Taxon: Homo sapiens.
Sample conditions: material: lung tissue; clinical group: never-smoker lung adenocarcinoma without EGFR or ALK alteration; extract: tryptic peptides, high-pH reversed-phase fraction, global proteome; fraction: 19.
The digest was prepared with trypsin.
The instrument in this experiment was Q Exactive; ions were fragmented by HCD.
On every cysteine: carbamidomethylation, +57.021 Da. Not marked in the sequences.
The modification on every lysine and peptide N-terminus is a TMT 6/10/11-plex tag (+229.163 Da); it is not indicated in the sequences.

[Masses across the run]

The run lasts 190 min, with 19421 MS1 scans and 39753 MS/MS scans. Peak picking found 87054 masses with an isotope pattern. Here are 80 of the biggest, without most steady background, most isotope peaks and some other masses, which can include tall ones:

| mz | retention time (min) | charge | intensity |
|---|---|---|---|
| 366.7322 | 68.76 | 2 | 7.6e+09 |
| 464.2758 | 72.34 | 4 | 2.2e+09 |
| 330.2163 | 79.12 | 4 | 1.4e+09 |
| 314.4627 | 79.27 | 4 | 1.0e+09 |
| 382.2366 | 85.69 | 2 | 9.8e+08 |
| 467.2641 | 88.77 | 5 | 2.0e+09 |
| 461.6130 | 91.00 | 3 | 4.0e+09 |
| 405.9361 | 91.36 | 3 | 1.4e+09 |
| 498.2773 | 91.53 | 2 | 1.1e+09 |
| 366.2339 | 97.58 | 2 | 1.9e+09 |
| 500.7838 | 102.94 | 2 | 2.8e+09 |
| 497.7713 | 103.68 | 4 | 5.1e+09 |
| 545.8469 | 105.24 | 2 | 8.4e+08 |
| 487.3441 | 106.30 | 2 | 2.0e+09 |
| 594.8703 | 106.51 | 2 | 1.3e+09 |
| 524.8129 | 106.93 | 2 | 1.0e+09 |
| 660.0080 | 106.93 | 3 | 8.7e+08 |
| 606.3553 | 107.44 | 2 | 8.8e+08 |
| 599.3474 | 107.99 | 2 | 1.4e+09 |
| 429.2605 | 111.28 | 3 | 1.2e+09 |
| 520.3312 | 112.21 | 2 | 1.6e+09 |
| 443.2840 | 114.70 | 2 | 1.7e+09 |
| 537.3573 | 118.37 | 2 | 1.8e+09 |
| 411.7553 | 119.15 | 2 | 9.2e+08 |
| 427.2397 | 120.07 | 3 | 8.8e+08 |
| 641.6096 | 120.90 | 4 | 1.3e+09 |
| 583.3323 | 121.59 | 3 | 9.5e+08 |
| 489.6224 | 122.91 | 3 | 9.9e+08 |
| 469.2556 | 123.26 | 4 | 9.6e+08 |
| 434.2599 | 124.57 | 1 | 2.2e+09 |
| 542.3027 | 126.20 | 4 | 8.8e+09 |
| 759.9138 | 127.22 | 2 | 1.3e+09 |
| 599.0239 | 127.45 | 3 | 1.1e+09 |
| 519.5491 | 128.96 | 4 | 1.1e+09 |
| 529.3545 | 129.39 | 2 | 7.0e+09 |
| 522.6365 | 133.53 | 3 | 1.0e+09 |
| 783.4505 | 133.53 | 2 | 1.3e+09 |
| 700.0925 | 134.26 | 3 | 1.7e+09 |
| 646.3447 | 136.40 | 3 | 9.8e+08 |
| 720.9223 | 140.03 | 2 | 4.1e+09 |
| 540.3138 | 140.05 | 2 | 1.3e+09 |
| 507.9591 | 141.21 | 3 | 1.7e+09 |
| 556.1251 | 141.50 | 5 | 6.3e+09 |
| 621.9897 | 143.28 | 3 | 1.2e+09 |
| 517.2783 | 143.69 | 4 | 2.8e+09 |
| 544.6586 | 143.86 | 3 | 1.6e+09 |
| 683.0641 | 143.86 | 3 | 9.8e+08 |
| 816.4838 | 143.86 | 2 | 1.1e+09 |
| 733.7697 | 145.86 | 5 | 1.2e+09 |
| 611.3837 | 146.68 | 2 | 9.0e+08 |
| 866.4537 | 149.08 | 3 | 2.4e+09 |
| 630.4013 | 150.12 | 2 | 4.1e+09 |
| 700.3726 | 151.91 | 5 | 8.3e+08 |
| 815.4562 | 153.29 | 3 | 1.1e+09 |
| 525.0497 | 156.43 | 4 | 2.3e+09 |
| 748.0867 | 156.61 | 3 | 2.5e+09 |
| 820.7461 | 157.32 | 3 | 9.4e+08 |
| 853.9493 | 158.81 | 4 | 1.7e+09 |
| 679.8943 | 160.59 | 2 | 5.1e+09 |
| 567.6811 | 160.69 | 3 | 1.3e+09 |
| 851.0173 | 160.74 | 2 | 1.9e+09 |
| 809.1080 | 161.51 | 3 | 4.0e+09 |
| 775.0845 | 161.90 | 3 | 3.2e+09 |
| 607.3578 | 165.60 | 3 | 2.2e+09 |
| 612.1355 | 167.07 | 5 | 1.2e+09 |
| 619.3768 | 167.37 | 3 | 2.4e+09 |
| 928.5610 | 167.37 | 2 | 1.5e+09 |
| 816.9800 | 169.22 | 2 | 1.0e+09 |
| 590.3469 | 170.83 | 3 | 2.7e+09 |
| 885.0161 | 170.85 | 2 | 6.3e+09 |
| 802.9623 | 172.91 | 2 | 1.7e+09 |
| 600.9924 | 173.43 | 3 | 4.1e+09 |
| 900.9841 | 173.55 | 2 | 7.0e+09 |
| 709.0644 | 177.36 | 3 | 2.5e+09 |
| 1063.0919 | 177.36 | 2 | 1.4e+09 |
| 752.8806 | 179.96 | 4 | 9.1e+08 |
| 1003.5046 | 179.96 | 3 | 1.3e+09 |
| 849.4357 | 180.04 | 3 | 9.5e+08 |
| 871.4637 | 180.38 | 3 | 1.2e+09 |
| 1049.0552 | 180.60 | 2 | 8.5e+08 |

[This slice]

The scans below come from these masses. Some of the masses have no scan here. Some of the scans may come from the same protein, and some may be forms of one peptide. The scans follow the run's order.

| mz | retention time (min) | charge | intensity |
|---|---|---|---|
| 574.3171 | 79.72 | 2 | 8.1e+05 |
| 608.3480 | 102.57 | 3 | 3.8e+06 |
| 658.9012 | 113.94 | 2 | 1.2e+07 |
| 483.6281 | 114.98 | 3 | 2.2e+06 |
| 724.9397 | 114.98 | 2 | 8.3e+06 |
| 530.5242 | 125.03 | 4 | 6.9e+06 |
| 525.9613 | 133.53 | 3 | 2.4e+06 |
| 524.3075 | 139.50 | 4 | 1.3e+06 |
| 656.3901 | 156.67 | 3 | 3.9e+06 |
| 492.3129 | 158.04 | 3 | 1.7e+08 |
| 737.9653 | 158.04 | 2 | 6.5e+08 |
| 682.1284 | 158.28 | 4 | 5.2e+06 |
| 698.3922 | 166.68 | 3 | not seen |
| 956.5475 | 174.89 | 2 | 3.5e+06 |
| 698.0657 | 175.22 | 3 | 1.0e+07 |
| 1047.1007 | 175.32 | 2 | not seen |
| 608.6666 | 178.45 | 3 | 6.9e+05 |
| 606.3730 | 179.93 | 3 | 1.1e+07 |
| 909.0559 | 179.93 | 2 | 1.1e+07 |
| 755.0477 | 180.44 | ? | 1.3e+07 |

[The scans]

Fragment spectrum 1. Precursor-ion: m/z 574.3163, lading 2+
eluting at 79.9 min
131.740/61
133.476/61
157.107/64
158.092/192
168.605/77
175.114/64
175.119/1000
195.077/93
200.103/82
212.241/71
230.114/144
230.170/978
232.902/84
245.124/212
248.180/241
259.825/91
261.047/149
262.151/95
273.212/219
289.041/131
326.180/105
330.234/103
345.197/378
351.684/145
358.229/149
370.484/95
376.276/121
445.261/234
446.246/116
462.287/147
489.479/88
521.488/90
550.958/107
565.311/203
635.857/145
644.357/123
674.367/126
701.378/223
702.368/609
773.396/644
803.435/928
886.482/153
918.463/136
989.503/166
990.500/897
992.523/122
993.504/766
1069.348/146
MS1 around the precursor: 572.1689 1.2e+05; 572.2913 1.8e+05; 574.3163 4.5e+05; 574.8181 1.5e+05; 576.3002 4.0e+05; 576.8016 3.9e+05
Candidate peptides:
1) DTQQALSR, probability 98%
Assignments: 175.119 -> y1 | 230.170 -> whole tag | 803.435 -> y7 | 773.396 -> b5 | 702.368 -> b4 | 345.197 -> b1 | 245.124 -> y2-NH3 | 565.311 -> p-H2O++ | 158.092 -> y1-NH3 | 886.482 -> b6 | 674.367 -> a4 | 446.246 -> b2 | 262.151 -> y2 | 157.107 -> y1-H2O

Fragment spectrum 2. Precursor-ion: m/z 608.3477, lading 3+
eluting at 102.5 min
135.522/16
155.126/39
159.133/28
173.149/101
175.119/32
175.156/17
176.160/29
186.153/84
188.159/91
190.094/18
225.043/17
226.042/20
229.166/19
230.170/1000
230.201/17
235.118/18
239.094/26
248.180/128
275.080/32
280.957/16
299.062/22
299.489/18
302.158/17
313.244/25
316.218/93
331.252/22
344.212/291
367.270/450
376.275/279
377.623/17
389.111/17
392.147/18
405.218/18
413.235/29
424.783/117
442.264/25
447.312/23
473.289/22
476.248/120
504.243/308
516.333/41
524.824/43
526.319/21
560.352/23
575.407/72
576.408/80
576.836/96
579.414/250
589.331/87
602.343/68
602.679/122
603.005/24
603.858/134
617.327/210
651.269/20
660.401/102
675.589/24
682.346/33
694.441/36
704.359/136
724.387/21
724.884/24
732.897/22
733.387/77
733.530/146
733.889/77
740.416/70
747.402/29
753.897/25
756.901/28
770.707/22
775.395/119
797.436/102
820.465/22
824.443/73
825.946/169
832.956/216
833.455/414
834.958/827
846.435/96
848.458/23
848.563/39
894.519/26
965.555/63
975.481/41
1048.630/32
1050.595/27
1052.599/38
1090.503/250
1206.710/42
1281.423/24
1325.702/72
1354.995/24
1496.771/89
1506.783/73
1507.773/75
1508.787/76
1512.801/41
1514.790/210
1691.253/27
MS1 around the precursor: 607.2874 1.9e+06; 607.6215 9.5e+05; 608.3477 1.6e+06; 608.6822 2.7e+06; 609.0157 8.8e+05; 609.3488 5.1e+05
Candidate peptides:
1) NCLSAAEDKK, probability 99%
Assignments: 230.170 -> whole tag | 367.270 -> y2++ | 504.243 -> b2 | 344.212 -> b1 | 376.275 -> y1 | 1090.503 -> b8 | 617.327 -> b3 | 733.530 -> y2 | 704.359 -> b4 | 603.858 -> y7++ | 602.679 -> p-H2O+++ M+1 | 476.248 -> a2 | 775.395 -> b5 | 424.783 -> y3++ | 660.401 -> y8++ | 846.435 -> b6 | 316.218 -> a1 | 589.331 -> a3 | 740.416 -> y9++ | 602.343 -> p-H2O+++ | 524.824 -> y5++ | 1206.710 -> y7 | 975.481 -> b7 | 848.563 -> y3 | 1048.630 -> y5 | 747.402 -> a5 | 724.884 -> b9++ M+1 | 724.387 -> b9++

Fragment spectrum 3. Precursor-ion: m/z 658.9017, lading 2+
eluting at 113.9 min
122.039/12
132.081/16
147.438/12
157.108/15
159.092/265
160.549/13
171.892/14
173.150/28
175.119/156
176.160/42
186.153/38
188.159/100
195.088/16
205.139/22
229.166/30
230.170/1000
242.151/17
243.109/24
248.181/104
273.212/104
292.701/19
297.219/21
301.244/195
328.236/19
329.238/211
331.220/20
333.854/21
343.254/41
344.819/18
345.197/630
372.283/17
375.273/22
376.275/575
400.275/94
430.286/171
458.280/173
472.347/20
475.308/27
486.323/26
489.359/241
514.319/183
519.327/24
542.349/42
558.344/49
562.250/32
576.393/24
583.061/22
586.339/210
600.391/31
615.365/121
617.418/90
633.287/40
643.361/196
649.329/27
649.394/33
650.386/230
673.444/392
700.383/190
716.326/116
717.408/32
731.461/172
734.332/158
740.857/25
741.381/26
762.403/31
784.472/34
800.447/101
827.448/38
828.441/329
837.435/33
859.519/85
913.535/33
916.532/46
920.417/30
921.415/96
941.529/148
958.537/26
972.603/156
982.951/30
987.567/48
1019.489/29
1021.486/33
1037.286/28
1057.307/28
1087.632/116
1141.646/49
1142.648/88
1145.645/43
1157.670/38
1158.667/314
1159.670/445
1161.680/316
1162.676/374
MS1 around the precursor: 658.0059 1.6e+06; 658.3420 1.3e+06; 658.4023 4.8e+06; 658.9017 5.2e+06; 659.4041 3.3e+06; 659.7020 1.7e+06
Candidate peptides:
1) DIQNQLK, probability 85%
2) DLQNQLK, probability 10%
The sequence fits with Ile and with Leu.
Assignments under the best match: 230.170 -> whole tag | 345.197 -> b1 | 376.275 -> y1 | 828.441 -> b5 | 489.359 -> y2 | 650.386 -> p-NH3++ | 586.339 -> b3 | 700.383 -> b4 | 458.280 -> b2 | 731.461 -> y4 | 430.286 -> a2 | 972.603 -> y6 | 941.529 -> b6 | 800.447 -> a5 | 617.418 -> y3 | 859.519 -> y5 | 558.344 -> a3 | 913.535 -> a6 | 600.391 -> y3-NH3
Likely co-fragmented peptide: DCGATWVVLGHSERR, charge 3, m/z 658.01; its peaks: 175.119 -> y1 | 331.220 -> y2 | 562.250 -> b3 | 633.287 -> b4 | 734.332 -> b5 | 920.417 -> b6

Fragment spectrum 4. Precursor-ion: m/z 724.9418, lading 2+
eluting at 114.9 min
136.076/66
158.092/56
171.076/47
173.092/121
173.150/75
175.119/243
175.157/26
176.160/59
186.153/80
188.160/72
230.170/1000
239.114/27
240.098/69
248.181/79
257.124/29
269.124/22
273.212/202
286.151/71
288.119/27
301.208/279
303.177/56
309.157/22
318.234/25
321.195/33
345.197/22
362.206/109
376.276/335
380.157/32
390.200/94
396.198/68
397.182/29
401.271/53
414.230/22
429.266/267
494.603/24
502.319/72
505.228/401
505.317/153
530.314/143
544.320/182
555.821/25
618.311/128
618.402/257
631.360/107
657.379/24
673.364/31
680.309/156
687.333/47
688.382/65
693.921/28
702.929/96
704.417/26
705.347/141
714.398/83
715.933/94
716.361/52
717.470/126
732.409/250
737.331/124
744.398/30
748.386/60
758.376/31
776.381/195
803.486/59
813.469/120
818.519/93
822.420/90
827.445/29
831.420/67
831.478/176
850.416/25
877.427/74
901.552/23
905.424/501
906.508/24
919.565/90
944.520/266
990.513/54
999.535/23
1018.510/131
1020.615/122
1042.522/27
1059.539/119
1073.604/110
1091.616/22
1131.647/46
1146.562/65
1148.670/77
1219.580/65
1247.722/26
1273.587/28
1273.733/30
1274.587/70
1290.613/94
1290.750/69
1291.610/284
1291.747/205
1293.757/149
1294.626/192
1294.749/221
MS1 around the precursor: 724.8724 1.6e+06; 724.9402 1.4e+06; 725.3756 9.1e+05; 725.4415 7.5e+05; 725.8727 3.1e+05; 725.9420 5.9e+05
Candidate peptides:
1) AQTTTVLEK, probability 99%
Assignments: 230.170 -> whole tag | 376.276 -> y1 | 301.208 -> b1 | 429.266 -> b2 | 618.402 -> y3 | 732.409 -> b5 | 273.212 -> a1 | 831.478 -> b6 | 505.317 -> y2 | 530.314 -> b3 | 717.470 -> y4 | 1020.615 -> y7 | 813.469 -> b6-H2O | 1073.604 -> b8 | 631.360 -> b4 | 715.933 -> p-H2O++ | 818.519 -> y5 | 919.565 -> y6 | 714.398 -> b5-H2O | 1148.670 -> y8 | 502.319 -> a3 | 803.486 -> a6 | 401.271 -> a2 | 1131.647 -> y8-NH3 | 704.417 -> a5 | 901.552 -> y6-H2O
Likely co-fragmented peptide: CDISAEIQQR, charge 2, m/z 724.87; its peaks: 175.119 -> y1 | 303.177 -> y2 | 505.228 -> b2 | 544.320 -> y4 | 618.311 -> b3 | 673.364 -> y5 | 705.347 -> b4 | 744.398 -> y6 | 776.381 -> b5 | 905.424 -> b6 | 944.520 -> y8 | 1018.510 -> b7 | 1059.539 -> y9 | 1146.562 -> b8

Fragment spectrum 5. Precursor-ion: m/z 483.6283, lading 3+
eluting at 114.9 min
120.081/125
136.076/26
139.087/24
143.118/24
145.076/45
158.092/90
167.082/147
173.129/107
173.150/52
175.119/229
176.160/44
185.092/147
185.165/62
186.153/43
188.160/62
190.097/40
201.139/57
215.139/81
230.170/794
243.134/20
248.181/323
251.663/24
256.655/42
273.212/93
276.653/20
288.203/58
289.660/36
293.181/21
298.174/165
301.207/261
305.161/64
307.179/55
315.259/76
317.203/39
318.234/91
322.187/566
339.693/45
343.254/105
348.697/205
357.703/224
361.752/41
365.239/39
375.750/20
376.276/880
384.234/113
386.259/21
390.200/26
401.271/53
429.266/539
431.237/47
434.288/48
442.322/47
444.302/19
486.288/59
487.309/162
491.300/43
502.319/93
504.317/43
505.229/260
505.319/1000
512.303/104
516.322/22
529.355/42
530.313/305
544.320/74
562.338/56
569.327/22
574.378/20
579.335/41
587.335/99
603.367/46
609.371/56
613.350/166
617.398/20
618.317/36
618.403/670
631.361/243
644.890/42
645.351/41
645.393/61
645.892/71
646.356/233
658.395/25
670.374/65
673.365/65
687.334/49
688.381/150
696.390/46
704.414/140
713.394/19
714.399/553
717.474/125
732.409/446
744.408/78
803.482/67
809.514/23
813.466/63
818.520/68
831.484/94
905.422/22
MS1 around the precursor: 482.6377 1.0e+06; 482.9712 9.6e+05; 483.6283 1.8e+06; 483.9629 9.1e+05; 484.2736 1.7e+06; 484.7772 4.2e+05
Same neutral mass as scan 4, in a different charge state and at about the same time. The peaks in common include that scan's b4, b5, b6, y1, y2, y3, y4 and y5.
Candidate peptides:
1) AQTTTVLEK, probability 99%
Assignments: 505.319 -> y2 | 376.276 -> y1 | 230.170 -> whole tag | 618.403 -> y3 | 714.399 -> b5-H2O | 429.266 -> b2 | 732.409 -> b5 | 530.313 -> b3 | 301.207 -> b1 | 631.361 -> b4 | 613.350 -> b4-H2O | 487.309 -> y2-H2O | 704.414 -> a5 | 717.474 -> y4 | 512.303 -> b3-H2O | 831.484 -> b6 | 273.212 -> a1 | 502.319 -> a3 | 215.139 -> internal-LE-CO | 818.520 -> y5 | 803.482 -> a6 | 813.466 -> b6-H2O | 401.271 -> a2 | 603.367 -> a4 | 243.134 -> internal-LE

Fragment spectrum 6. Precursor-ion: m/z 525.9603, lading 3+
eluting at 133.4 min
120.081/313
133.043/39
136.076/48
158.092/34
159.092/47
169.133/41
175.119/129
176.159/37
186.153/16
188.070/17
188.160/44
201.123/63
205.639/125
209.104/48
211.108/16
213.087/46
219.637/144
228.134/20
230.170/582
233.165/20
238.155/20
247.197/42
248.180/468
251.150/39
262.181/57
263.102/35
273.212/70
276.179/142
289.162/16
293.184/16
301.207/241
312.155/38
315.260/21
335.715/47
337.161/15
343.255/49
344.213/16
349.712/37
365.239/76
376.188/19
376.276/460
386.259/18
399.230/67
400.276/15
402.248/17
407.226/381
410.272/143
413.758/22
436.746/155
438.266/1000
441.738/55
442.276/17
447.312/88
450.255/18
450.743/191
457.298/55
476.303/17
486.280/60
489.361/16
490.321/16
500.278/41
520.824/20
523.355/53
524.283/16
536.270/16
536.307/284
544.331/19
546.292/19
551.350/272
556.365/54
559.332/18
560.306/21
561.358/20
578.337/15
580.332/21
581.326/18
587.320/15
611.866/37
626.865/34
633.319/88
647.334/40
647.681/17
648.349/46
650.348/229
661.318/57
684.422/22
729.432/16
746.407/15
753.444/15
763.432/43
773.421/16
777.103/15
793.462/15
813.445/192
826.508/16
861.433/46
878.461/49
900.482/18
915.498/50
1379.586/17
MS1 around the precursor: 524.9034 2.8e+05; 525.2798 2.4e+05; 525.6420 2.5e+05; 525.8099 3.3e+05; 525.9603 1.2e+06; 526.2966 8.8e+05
Candidate peptides:
1) AHLFDLNCK, probability 99%
Assignments: 438.266 -> b2 | 230.170 -> whole tag | 376.276 -> y1 | 407.226 -> b5++ | 120.081 -> imm F | 536.307 -> y2 | 551.350 -> b3 | 301.207 -> b1 | 650.348 -> y3 | 813.445 -> b5 | 219.637 -> b2++ | 410.272 -> a2 | 276.179 -> b3++ | 633.319 -> y3-NH3 | 273.212 -> a1 | 523.355 -> a3 | 878.461 -> y5 | 861.433 -> y5-NH3 | 763.432 -> y4 | 251.150 -> internal-HL | 133.043 -> imm C(cam) | 349.712 -> b4++ | 263.102 -> internal-FD | 228.134 -> internal-LN | 376.188 -> internal-LFD | 746.407 -> y4-NH3

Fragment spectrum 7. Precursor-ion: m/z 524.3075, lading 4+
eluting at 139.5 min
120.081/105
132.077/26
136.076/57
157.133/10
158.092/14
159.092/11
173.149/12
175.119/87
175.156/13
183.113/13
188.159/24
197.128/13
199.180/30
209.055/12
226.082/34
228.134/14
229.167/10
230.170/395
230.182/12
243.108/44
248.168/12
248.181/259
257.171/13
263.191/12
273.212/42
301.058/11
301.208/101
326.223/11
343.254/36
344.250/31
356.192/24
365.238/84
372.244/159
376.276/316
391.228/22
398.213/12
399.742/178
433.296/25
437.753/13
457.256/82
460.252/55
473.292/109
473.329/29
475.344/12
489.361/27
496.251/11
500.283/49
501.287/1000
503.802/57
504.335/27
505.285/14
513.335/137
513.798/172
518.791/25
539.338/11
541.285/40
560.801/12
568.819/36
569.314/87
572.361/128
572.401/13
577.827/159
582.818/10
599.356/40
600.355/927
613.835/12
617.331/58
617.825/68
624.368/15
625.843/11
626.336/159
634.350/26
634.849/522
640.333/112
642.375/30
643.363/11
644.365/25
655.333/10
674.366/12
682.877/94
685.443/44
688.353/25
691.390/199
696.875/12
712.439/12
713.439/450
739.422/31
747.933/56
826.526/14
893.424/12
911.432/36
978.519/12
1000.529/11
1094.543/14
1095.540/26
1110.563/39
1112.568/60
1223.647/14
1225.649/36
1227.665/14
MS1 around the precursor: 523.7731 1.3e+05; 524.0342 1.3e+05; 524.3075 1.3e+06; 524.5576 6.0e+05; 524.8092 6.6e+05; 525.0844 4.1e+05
Candidate peptides:
1) AAEVLINQLDREHK, probability 99%
Assignments: 501.287 -> b3 | 600.355 -> b4 | 634.849 -> y8++ | 713.439 -> b5 | 230.170 -> whole tag | 376.276 -> y1 | 691.390 -> y9++ | 399.742 -> y4++ | 513.798 -> y6++ | 372.244 -> b2 | 626.336 -> y8-NH3++ | 577.827 -> y7++ | 513.335 -> y2 | 572.361 -> a4 | 473.292 -> a3 | 301.208 -> b1 | 682.877 -> y9-NH3++ | 569.314 -> y7-NH3++ | 457.256 -> y5++ | 747.933 -> y10++ | 685.443 -> a5 | 243.108 -> internal-NQ | 273.212 -> a1 | 568.819 -> y7-H2O++ | 739.422 -> y10-NH3++ | 344.250 -> a2 | 642.375 -> y3 | 356.192 -> internal-INQ | 391.228 -> y4-NH3++ | 624.368 -> y3-H2O | 505.285 -> y6-NH3++ | 228.134 -> internal-IN | 826.526 -> b6 | 257.171 -> y2++ | 625.843 -> y8-H2O++

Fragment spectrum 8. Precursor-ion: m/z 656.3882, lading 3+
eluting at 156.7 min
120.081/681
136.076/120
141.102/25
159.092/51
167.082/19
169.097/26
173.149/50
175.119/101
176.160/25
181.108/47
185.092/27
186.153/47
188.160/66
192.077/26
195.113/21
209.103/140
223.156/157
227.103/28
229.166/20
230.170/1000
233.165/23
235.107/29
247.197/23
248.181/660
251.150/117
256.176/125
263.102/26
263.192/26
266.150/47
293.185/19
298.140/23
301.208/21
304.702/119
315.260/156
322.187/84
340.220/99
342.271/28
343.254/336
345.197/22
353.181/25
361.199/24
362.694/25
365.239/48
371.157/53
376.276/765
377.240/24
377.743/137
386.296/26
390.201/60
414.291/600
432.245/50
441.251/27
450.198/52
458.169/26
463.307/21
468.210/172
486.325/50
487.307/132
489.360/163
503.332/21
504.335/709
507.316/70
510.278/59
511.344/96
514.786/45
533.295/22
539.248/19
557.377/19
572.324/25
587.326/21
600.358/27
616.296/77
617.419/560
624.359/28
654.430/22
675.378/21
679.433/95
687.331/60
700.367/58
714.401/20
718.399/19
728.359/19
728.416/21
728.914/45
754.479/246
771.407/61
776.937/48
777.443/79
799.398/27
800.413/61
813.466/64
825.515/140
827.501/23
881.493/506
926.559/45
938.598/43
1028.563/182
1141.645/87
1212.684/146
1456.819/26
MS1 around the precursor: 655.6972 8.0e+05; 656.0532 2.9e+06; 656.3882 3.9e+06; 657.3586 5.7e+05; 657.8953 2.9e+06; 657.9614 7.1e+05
Candidate peptides:
1) IAPPASDFLAHIQK with an M+1 precursor, probability 99%
Assignments: 230.170 -> whole tag | 376.276 -> y1 | 504.335 -> y2 | 120.081 -> imm F | 414.291 -> b2 | 617.419 -> y3 | 881.493 -> b7 | 343.254 -> b1 | 754.479 -> y4 | 1028.563 -> b8 | 468.210 -> internal-PPASD | 223.156 -> internal-HI-CO | 315.260 -> a1 | 1212.684 -> b10 | 209.103 -> internal-AH | 825.515 -> y5 | 377.743 -> y4++ | 487.307 -> y2-NH3 | 251.150 -> internal-HI | 511.344 -> b3 | 679.433 -> b5 | 1141.645 -> b9 | 322.187 -> internal-LAH | 777.443 -> y12++ M+1 | 371.157 -> internal-PASD | 486.325 -> y2-H2O | 776.937 -> y12++ | 181.108 -> internal-AH-CO | 266.150 -> internal-APP | 728.914 -> y11++ M+1 | 938.598 -> y6 | 235.107 -> internal-DF-CO | 386.296 -> a2 | 169.097 -> internal-AP | 263.102 -> internal-DF | 353.181 -> internal-PPAS | 141.102 -> internal-AP-CO | 728.416 -> y11++ | 675.378 -> b11++ | 195.113 -> internal-PP

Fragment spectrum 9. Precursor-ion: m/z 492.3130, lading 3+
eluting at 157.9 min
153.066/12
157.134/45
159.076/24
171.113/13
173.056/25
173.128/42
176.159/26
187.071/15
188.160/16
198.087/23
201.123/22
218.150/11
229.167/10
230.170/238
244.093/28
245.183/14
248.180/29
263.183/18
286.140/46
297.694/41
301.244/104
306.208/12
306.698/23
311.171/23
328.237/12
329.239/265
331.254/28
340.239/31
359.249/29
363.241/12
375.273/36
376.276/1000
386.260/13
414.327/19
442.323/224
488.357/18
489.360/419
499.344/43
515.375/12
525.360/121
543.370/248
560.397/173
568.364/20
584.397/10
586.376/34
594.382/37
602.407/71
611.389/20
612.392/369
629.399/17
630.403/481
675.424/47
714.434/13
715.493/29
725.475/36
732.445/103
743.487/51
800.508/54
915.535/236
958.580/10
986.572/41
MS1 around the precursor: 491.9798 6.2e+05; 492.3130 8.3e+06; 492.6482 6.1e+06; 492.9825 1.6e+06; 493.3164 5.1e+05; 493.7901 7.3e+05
Candidate peptides:
1) VLTSLGDAIK, probability 99%
Assignments: 376.276 -> y1 | 630.403 -> b4 | 489.360 -> y2 | 612.392 -> b4-H2O | 329.239 -> b1 | 543.370 -> b3 | 230.170 -> whole tag | 915.535 -> b7 | 442.323 -> b2 | 560.397 -> y3 | 525.360 -> b3-H2O | 301.244 -> a1 | 732.445 -> y5 | 602.407 -> a4 | 800.508 -> b6 | 743.487 -> b5 | 675.424 -> y4 | 286.140 -> internal-LGD | 173.128 -> internal-SL-CO | 986.572 -> b8 | 725.475 -> b5-H2O | 359.249 -> y1-NH3 | 715.493 -> a5 | 244.093 -> internal-GDA | 173.056 -> internal-GD | 159.076 -> internal-DA-CO | 201.123 -> internal-SL | 414.327 -> a2 | 187.071 -> internal-DA | 245.183 -> y2++ | 714.434 -> y5-H2O | 171.113 -> internal-LG | 515.375 -> a3 | 958.580 -> a8

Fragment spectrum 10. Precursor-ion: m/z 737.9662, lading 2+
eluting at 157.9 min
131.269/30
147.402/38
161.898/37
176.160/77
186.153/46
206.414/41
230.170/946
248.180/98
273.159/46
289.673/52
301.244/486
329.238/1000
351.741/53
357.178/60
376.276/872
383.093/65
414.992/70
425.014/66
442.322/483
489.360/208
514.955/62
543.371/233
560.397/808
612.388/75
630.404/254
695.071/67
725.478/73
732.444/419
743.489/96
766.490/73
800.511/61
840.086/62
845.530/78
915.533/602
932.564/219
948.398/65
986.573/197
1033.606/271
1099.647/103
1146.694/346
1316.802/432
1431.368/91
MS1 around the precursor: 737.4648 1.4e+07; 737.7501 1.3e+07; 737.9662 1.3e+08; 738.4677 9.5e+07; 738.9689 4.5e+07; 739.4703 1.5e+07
The same neutral mass as scan 9, in a different charge state and at about the same time. Recurring here: scan 9's b5, b6, b7, b8, y1, y2, y3 and y5.
Candidate peptides:
1) VLTSLGDAIK, probability 99%
Assignments: 329.238 -> b1 | 230.170 -> whole tag | 376.276 -> y1 | 560.397 -> y3 | 915.533 -> b7 | 301.244 -> a1 | 442.322 -> b2 | 732.444 -> y5 | 1146.694 -> y9 | 1033.606 -> y8 | 630.404 -> b4 | 543.371 -> b3 | 932.564 -> y7 | 489.360 -> y2 | 986.573 -> b8 | 1099.647 -> b9 | 743.489 -> b5 | 845.530 -> y6 | 612.388 -> b4-H2O | 725.478 -> b5-H2O | 800.511 -> b6 | 357.178 -> internal-LGDA

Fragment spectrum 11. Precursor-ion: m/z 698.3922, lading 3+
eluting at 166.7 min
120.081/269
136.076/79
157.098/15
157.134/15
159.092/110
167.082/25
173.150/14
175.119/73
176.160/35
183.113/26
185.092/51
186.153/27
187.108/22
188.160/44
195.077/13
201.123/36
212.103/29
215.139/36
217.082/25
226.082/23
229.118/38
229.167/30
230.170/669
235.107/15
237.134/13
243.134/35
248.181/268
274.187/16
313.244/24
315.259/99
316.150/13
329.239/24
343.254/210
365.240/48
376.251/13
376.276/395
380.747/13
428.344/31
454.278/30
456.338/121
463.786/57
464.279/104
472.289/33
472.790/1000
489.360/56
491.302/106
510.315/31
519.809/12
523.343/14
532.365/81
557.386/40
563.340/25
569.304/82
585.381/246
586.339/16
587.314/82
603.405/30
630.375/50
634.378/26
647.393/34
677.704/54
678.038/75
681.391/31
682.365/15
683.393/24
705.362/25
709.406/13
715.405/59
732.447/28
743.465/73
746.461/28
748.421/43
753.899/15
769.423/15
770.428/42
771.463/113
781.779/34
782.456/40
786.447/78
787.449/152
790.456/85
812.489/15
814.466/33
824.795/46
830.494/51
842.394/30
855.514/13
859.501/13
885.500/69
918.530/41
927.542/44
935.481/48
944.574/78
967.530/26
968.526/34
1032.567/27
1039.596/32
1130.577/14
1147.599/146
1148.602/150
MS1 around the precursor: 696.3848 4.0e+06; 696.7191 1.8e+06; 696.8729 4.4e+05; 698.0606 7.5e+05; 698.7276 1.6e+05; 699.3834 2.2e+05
Candidate peptides:
1) LLEWFNDPSLRDK with an M+2 precursor, probability 99%
Assignments: 472.790 -> y6++ | 230.170 -> whole tag | 376.276 -> y1 | 120.081 -> imm F | 585.381 -> b3 | 343.254 -> b1 | 1148.602 -> b7 M+1 | 1147.599 -> b7 | 456.338 -> b2 | 771.463 -> b4 | 159.092 -> imm W | 491.302 -> y2 | 464.279 -> y6-NH3++ | 315.259 -> a1 | 569.304 -> internal-PSLRD | 944.574 -> y6 | 743.465 -> y4-NH3 | 463.786 -> y6-H2O++ | 830.494 -> y5-NH3 | 185.092 -> internal-PS | 630.375 -> y3-NH3 | 927.542 -> y6-NH3 | 918.530 -> b5 | 557.386 -> a3 | 201.123 -> internal-SL | 215.139 -> internal-LE-CO | 243.134 -> internal-LE | 428.344 -> a2 | 454.278 -> internal-PSLR | 1032.567 -> b6 | 183.113 -> internal-SL-H2O | 167.082 -> internal-PS-H2O | 753.899 -> y10++ | 157.098 -> internal-PS-CO | 1130.577 -> b7-NH3 | 380.747 -> y4++

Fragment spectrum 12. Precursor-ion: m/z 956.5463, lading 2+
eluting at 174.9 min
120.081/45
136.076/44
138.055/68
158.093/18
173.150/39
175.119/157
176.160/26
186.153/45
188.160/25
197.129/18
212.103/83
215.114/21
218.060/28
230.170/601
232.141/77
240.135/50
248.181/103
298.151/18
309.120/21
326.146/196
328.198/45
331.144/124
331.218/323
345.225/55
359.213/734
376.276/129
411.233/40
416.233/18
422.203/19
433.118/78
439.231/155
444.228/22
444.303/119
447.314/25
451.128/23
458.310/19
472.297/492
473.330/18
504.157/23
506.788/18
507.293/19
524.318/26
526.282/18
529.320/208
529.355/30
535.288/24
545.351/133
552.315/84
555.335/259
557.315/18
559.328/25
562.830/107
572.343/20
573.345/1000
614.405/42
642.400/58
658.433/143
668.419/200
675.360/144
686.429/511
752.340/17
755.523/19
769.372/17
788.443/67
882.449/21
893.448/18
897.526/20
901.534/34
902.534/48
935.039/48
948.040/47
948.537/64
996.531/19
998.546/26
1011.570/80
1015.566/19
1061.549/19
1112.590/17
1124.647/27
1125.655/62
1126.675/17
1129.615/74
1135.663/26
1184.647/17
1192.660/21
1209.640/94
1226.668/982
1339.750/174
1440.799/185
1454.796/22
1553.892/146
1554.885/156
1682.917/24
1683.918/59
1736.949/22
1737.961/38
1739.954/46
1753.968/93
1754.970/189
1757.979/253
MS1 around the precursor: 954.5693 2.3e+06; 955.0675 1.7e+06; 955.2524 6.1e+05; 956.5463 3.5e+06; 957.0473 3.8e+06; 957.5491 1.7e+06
Candidate peptides:
1) ELTIPNNLIGCIIGR, probability 99%
Assignments: 573.345 -> b3 | 1226.668 -> y11 | 359.213 -> b1 | 230.170 -> whole tag | 686.429 -> b4 | 472.297 -> b2 | 331.218 -> a1 | 555.335 -> b3-H2O | 668.419 -> b4-H2O | 326.146 -> internal-PNN | 1440.799 -> y13 | 1339.750 -> y12 | 175.119 -> y1 | 1554.885 -> y14 M+1 | 439.231 -> internal-IPNN | 1553.892 -> y14 | 675.360 -> y6 | 658.433 -> a4 | 545.351 -> a3 | 331.144 -> internal-IGC | 444.303 -> a2 | 1209.640 -> y11-NH3 | 552.315 -> internal-PNNLI | 212.103 -> internal-PN | 1011.570 -> b7 | 232.141 -> y2 | 1129.615 -> y10 | 788.443 -> y7 | 948.537 -> p-NH3++ M+1 | 345.225 -> y3 | 948.040 -> p-NH3++ | 328.198 -> y3-NH3 | 901.534 -> y8 | 218.060 -> internal-GC | 1124.647 -> b8 | 998.546 -> y9-NH3 | 444.228 -> internal-LIGC | 1454.796 -> b11 | 215.114 -> y2-NH3 | 897.526 -> b6 | 458.310 -> y4 | 1015.566 -> y9 | 158.093 -> y1-NH3 | 1112.590 -> y10-NH3

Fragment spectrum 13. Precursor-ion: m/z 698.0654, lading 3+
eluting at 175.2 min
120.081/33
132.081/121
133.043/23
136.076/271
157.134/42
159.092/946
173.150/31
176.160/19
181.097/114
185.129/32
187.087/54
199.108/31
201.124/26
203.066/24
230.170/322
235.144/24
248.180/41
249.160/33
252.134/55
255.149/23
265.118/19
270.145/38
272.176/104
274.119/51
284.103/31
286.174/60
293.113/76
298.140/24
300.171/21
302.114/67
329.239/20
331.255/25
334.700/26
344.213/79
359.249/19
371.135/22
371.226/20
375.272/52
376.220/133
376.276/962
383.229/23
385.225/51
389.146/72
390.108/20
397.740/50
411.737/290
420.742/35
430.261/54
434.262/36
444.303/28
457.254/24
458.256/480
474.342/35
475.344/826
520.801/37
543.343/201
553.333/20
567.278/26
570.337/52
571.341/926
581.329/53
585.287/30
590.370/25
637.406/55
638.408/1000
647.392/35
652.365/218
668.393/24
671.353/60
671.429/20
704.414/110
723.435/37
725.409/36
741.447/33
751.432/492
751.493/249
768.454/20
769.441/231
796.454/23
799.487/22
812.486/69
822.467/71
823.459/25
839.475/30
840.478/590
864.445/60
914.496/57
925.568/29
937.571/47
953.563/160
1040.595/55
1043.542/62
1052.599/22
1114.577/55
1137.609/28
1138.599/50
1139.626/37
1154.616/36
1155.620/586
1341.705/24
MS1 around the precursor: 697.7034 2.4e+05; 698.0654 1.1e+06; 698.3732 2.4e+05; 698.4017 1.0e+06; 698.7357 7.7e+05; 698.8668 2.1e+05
Candidate peptides:
1) NNLPTAISDWLYVK, probability 99%
Assignments: 638.408 -> y3 | 376.276 -> y1 | 159.092 -> imm W | 571.341 -> b3 | 475.344 -> y2 | 840.478 -> b6 | 1155.620 -> b9 | 751.432 -> b5-H2O | 458.256 -> b2 | 230.170 -> whole tag | 136.076 -> imm Y | 751.493 -> y4 | 769.441 -> b5 | 543.343 -> a3 | 953.563 -> b7 | 376.220 -> internal-LYV | 181.097 -> internal-PT-H2O | 272.176 -> internal-WL-CO | 344.213 -> b1 | 389.146 -> internal-SDW | 822.467 -> b6-H2O | 812.486 -> a6 | 302.114 -> internal-DW | 286.174 -> internal-TAI | 252.134 -> internal-PTA-H2O | 1040.595 -> b8 | 430.261 -> a2 | 274.119 -> internal-DW-CO | 1138.599 -> b9-NH3 | 937.571 -> y5 | 157.134 -> internal-AI-CO | 270.145 -> internal-PTA | 1139.626 -> y7 | 741.447 -> a5 | 185.129 -> internal-AI | 199.108 -> internal-PT | 585.287 -> internal-PTAISD | 925.568 -> a7 | 1137.609 -> b9-H2O | 201.124 -> internal-IS | 823.459 -> b6-NH3 | 668.393 -> b4 | 1341.705 -> b10 | 203.066 -> internal-SD | 383.229 -> internal-LPTA | 371.135 -> internal-SDW-H2O | 1052.599 -> y6 | 300.171 -> internal-WL | 553.333 -> b3-H2O | 359.249 -> y1-NH3

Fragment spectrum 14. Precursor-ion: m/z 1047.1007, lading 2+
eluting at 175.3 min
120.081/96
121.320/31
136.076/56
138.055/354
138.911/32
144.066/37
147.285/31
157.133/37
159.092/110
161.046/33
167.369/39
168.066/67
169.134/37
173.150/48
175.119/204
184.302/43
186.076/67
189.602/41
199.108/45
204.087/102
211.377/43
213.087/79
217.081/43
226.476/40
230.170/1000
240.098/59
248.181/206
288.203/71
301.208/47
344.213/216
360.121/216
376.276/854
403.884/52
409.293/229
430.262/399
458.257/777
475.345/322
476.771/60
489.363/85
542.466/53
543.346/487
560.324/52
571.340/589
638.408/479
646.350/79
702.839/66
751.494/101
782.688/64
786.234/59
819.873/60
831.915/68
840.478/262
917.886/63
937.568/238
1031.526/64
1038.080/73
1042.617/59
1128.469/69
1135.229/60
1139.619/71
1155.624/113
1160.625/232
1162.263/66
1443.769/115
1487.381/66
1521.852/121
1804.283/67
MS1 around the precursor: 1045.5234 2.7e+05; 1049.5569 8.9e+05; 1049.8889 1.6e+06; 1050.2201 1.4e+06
Candidate peptides:
1) NNLPTAISDWLYVK with an M+1 precursor, probability 99%
Assignments: 230.170 -> whole tag | 376.276 -> y1 | 458.257 -> b2 | 571.340 -> b3 | 543.346 -> a3 | 638.408 -> y3 | 430.262 -> a2 | 475.345 -> y2 | 840.478 -> b6 | 937.568 -> y5 | 344.213 -> b1 | 1521.852 -> y11 | 1155.624 -> b9 | 159.092 -> imm W | 751.494 -> y4 | 1038.080 -> p-NH3++ | 136.076 -> imm Y | 199.108 -> internal-PT

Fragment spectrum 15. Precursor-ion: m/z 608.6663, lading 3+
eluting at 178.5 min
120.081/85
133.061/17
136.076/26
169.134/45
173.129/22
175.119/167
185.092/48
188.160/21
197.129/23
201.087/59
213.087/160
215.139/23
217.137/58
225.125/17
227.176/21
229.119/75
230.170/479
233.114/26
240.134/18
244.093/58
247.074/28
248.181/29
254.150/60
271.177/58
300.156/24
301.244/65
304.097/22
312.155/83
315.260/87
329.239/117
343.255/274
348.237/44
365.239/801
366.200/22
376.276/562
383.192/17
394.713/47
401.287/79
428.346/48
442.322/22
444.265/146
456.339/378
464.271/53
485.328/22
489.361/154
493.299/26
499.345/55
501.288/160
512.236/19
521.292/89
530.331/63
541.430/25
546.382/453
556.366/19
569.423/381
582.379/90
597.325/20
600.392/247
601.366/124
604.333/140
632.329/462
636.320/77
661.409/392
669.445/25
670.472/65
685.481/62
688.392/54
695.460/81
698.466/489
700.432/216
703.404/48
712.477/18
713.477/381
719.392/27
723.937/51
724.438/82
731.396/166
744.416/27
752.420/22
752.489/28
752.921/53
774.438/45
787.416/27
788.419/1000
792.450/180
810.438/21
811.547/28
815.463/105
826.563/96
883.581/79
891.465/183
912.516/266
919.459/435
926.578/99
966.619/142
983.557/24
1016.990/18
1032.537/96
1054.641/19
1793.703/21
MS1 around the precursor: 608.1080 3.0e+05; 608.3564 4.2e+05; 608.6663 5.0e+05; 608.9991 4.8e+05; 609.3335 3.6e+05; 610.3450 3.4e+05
Candidate peptides:
1) VDGMVGMLMDGLK, probability 99%
Assignments: 788.419 -> b6 | 376.276 -> y1 | 230.170 -> whole tag | 632.329 -> b4 | 546.382 -> y3 | 919.459 -> b7 | 661.409 -> y4 | 891.465 -> a7 | 792.450 -> y5 | 731.396 -> b5 | 501.288 -> b3 | 489.361 -> y2 | 444.265 -> b2 | 604.333 -> a4 | 329.239 -> b1 | 1032.537 -> b8 | 301.244 -> a1 | 703.404 -> a5 | 774.438 -> y5-H2O | 304.097 -> internal-DGM

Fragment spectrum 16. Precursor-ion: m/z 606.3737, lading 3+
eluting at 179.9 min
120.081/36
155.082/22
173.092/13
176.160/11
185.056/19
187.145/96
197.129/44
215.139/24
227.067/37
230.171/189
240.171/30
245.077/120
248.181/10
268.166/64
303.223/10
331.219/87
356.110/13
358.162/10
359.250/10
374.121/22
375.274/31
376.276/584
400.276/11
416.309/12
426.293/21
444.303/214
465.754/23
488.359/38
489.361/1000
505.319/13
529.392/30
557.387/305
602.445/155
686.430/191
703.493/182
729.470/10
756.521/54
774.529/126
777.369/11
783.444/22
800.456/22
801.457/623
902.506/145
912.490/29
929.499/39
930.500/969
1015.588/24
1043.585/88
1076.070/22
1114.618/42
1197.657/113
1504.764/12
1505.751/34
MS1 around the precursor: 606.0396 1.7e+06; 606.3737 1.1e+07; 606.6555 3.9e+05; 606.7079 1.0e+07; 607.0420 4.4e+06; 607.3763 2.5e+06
Candidate peptides:
1) TLIEDEIATILK, probability 99%
Assignments: 489.361 -> y2 | 930.500 -> b6 | 801.457 -> b5 | 376.276 -> y1 | 557.387 -> b3 | 444.303 -> b2 | 686.430 -> b4 | 230.171 -> whole tag | 703.493 -> y4 | 602.445 -> y3 | 902.506 -> a6 | 774.529 -> y5 | 245.077 -> internal-ED | 1197.657 -> b9-H2O | 187.145 -> internal-TI-CO | 1043.585 -> b7 | 331.219 -> b1 | 756.521 -> y5-H2O | 197.129 -> internal-TI-H2O | 1114.618 -> b8 | 227.067 -> internal-ED-H2O | 529.392 -> a3 | 912.490 -> b6-H2O | 1015.588 -> a7 | 215.139 -> internal-TI | 374.121 -> internal-EDE | 783.444 -> b5-H2O | 155.082 -> internal-AT-H2O | 426.293 -> b2-H2O | 173.092 -> internal-AT | 356.110 -> internal-EDE-H2O | 416.309 -> a2 | 359.250 -> y1-NH3 | 303.223 -> a1 | 358.162 -> internal-IED

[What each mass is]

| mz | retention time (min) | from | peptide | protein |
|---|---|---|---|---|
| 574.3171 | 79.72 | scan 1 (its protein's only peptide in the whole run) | DTQQALSR | DAPK1 (rests on one peptide) |
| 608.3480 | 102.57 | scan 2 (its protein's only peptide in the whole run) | NCLSAAEDKK | MACROH2A2 (rests on one peptide) |
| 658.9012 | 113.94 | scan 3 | DIQNQLK | ITGAX (or a close relative) |
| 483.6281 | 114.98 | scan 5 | AQTTTVLEK | ITGAX |
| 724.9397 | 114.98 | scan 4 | AQTTTVLEK | ITGAX |
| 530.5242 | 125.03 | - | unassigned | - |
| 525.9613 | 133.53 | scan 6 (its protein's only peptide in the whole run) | AHLFDLNCK | DIDO1 (rests on one peptide) |
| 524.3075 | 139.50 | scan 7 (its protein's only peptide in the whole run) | AAEVLINQLDREHK | DYNC2H1 (rests on one peptide) |
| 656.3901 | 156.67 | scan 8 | IAPPASDFLAHIQK with an M+1 precursor | ITGAX |
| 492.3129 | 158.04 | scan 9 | VLTSLGDAIK | HBG2 (or a close relative) |
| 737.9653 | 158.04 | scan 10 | VLTSLGDAIK | HBG2 (or a close relative) |
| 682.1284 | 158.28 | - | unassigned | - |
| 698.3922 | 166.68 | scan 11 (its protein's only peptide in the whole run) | LLEWFNDPSLRDK with an M+2 precursor | RAPGEF2 (rests on one peptide) |
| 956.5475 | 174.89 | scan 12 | ELTIPNNLIGCIIGR | PCBP1 |
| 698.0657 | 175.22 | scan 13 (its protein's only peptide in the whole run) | NNLPTAISDWLYVK | FMO3 (rests on one peptide) |
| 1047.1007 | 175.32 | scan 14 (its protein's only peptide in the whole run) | NNLPTAISDWLYVK with an M+1 precursor | FMO3 (rests on one peptide) |
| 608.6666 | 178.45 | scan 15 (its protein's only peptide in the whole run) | VDGMVGMLMDGLK | ENPP1 (rests on one peptide) |
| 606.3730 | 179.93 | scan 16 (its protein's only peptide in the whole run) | TLIEDEIATILK | STK3 (rests on one peptide) |
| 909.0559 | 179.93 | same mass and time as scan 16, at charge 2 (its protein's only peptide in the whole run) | TLIEDEIATILK | STK3 (rests on one peptide) |
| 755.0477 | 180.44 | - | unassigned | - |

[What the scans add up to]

- Scans 3, 4, 5 and 8: 3 peptides of Integrin alpha-X (ITGAX, P20702). These scans cover residues 324-330, 1003-1016 and 1091-1099 of its 1163 residues. 1 of the peptides could also come from a close relative.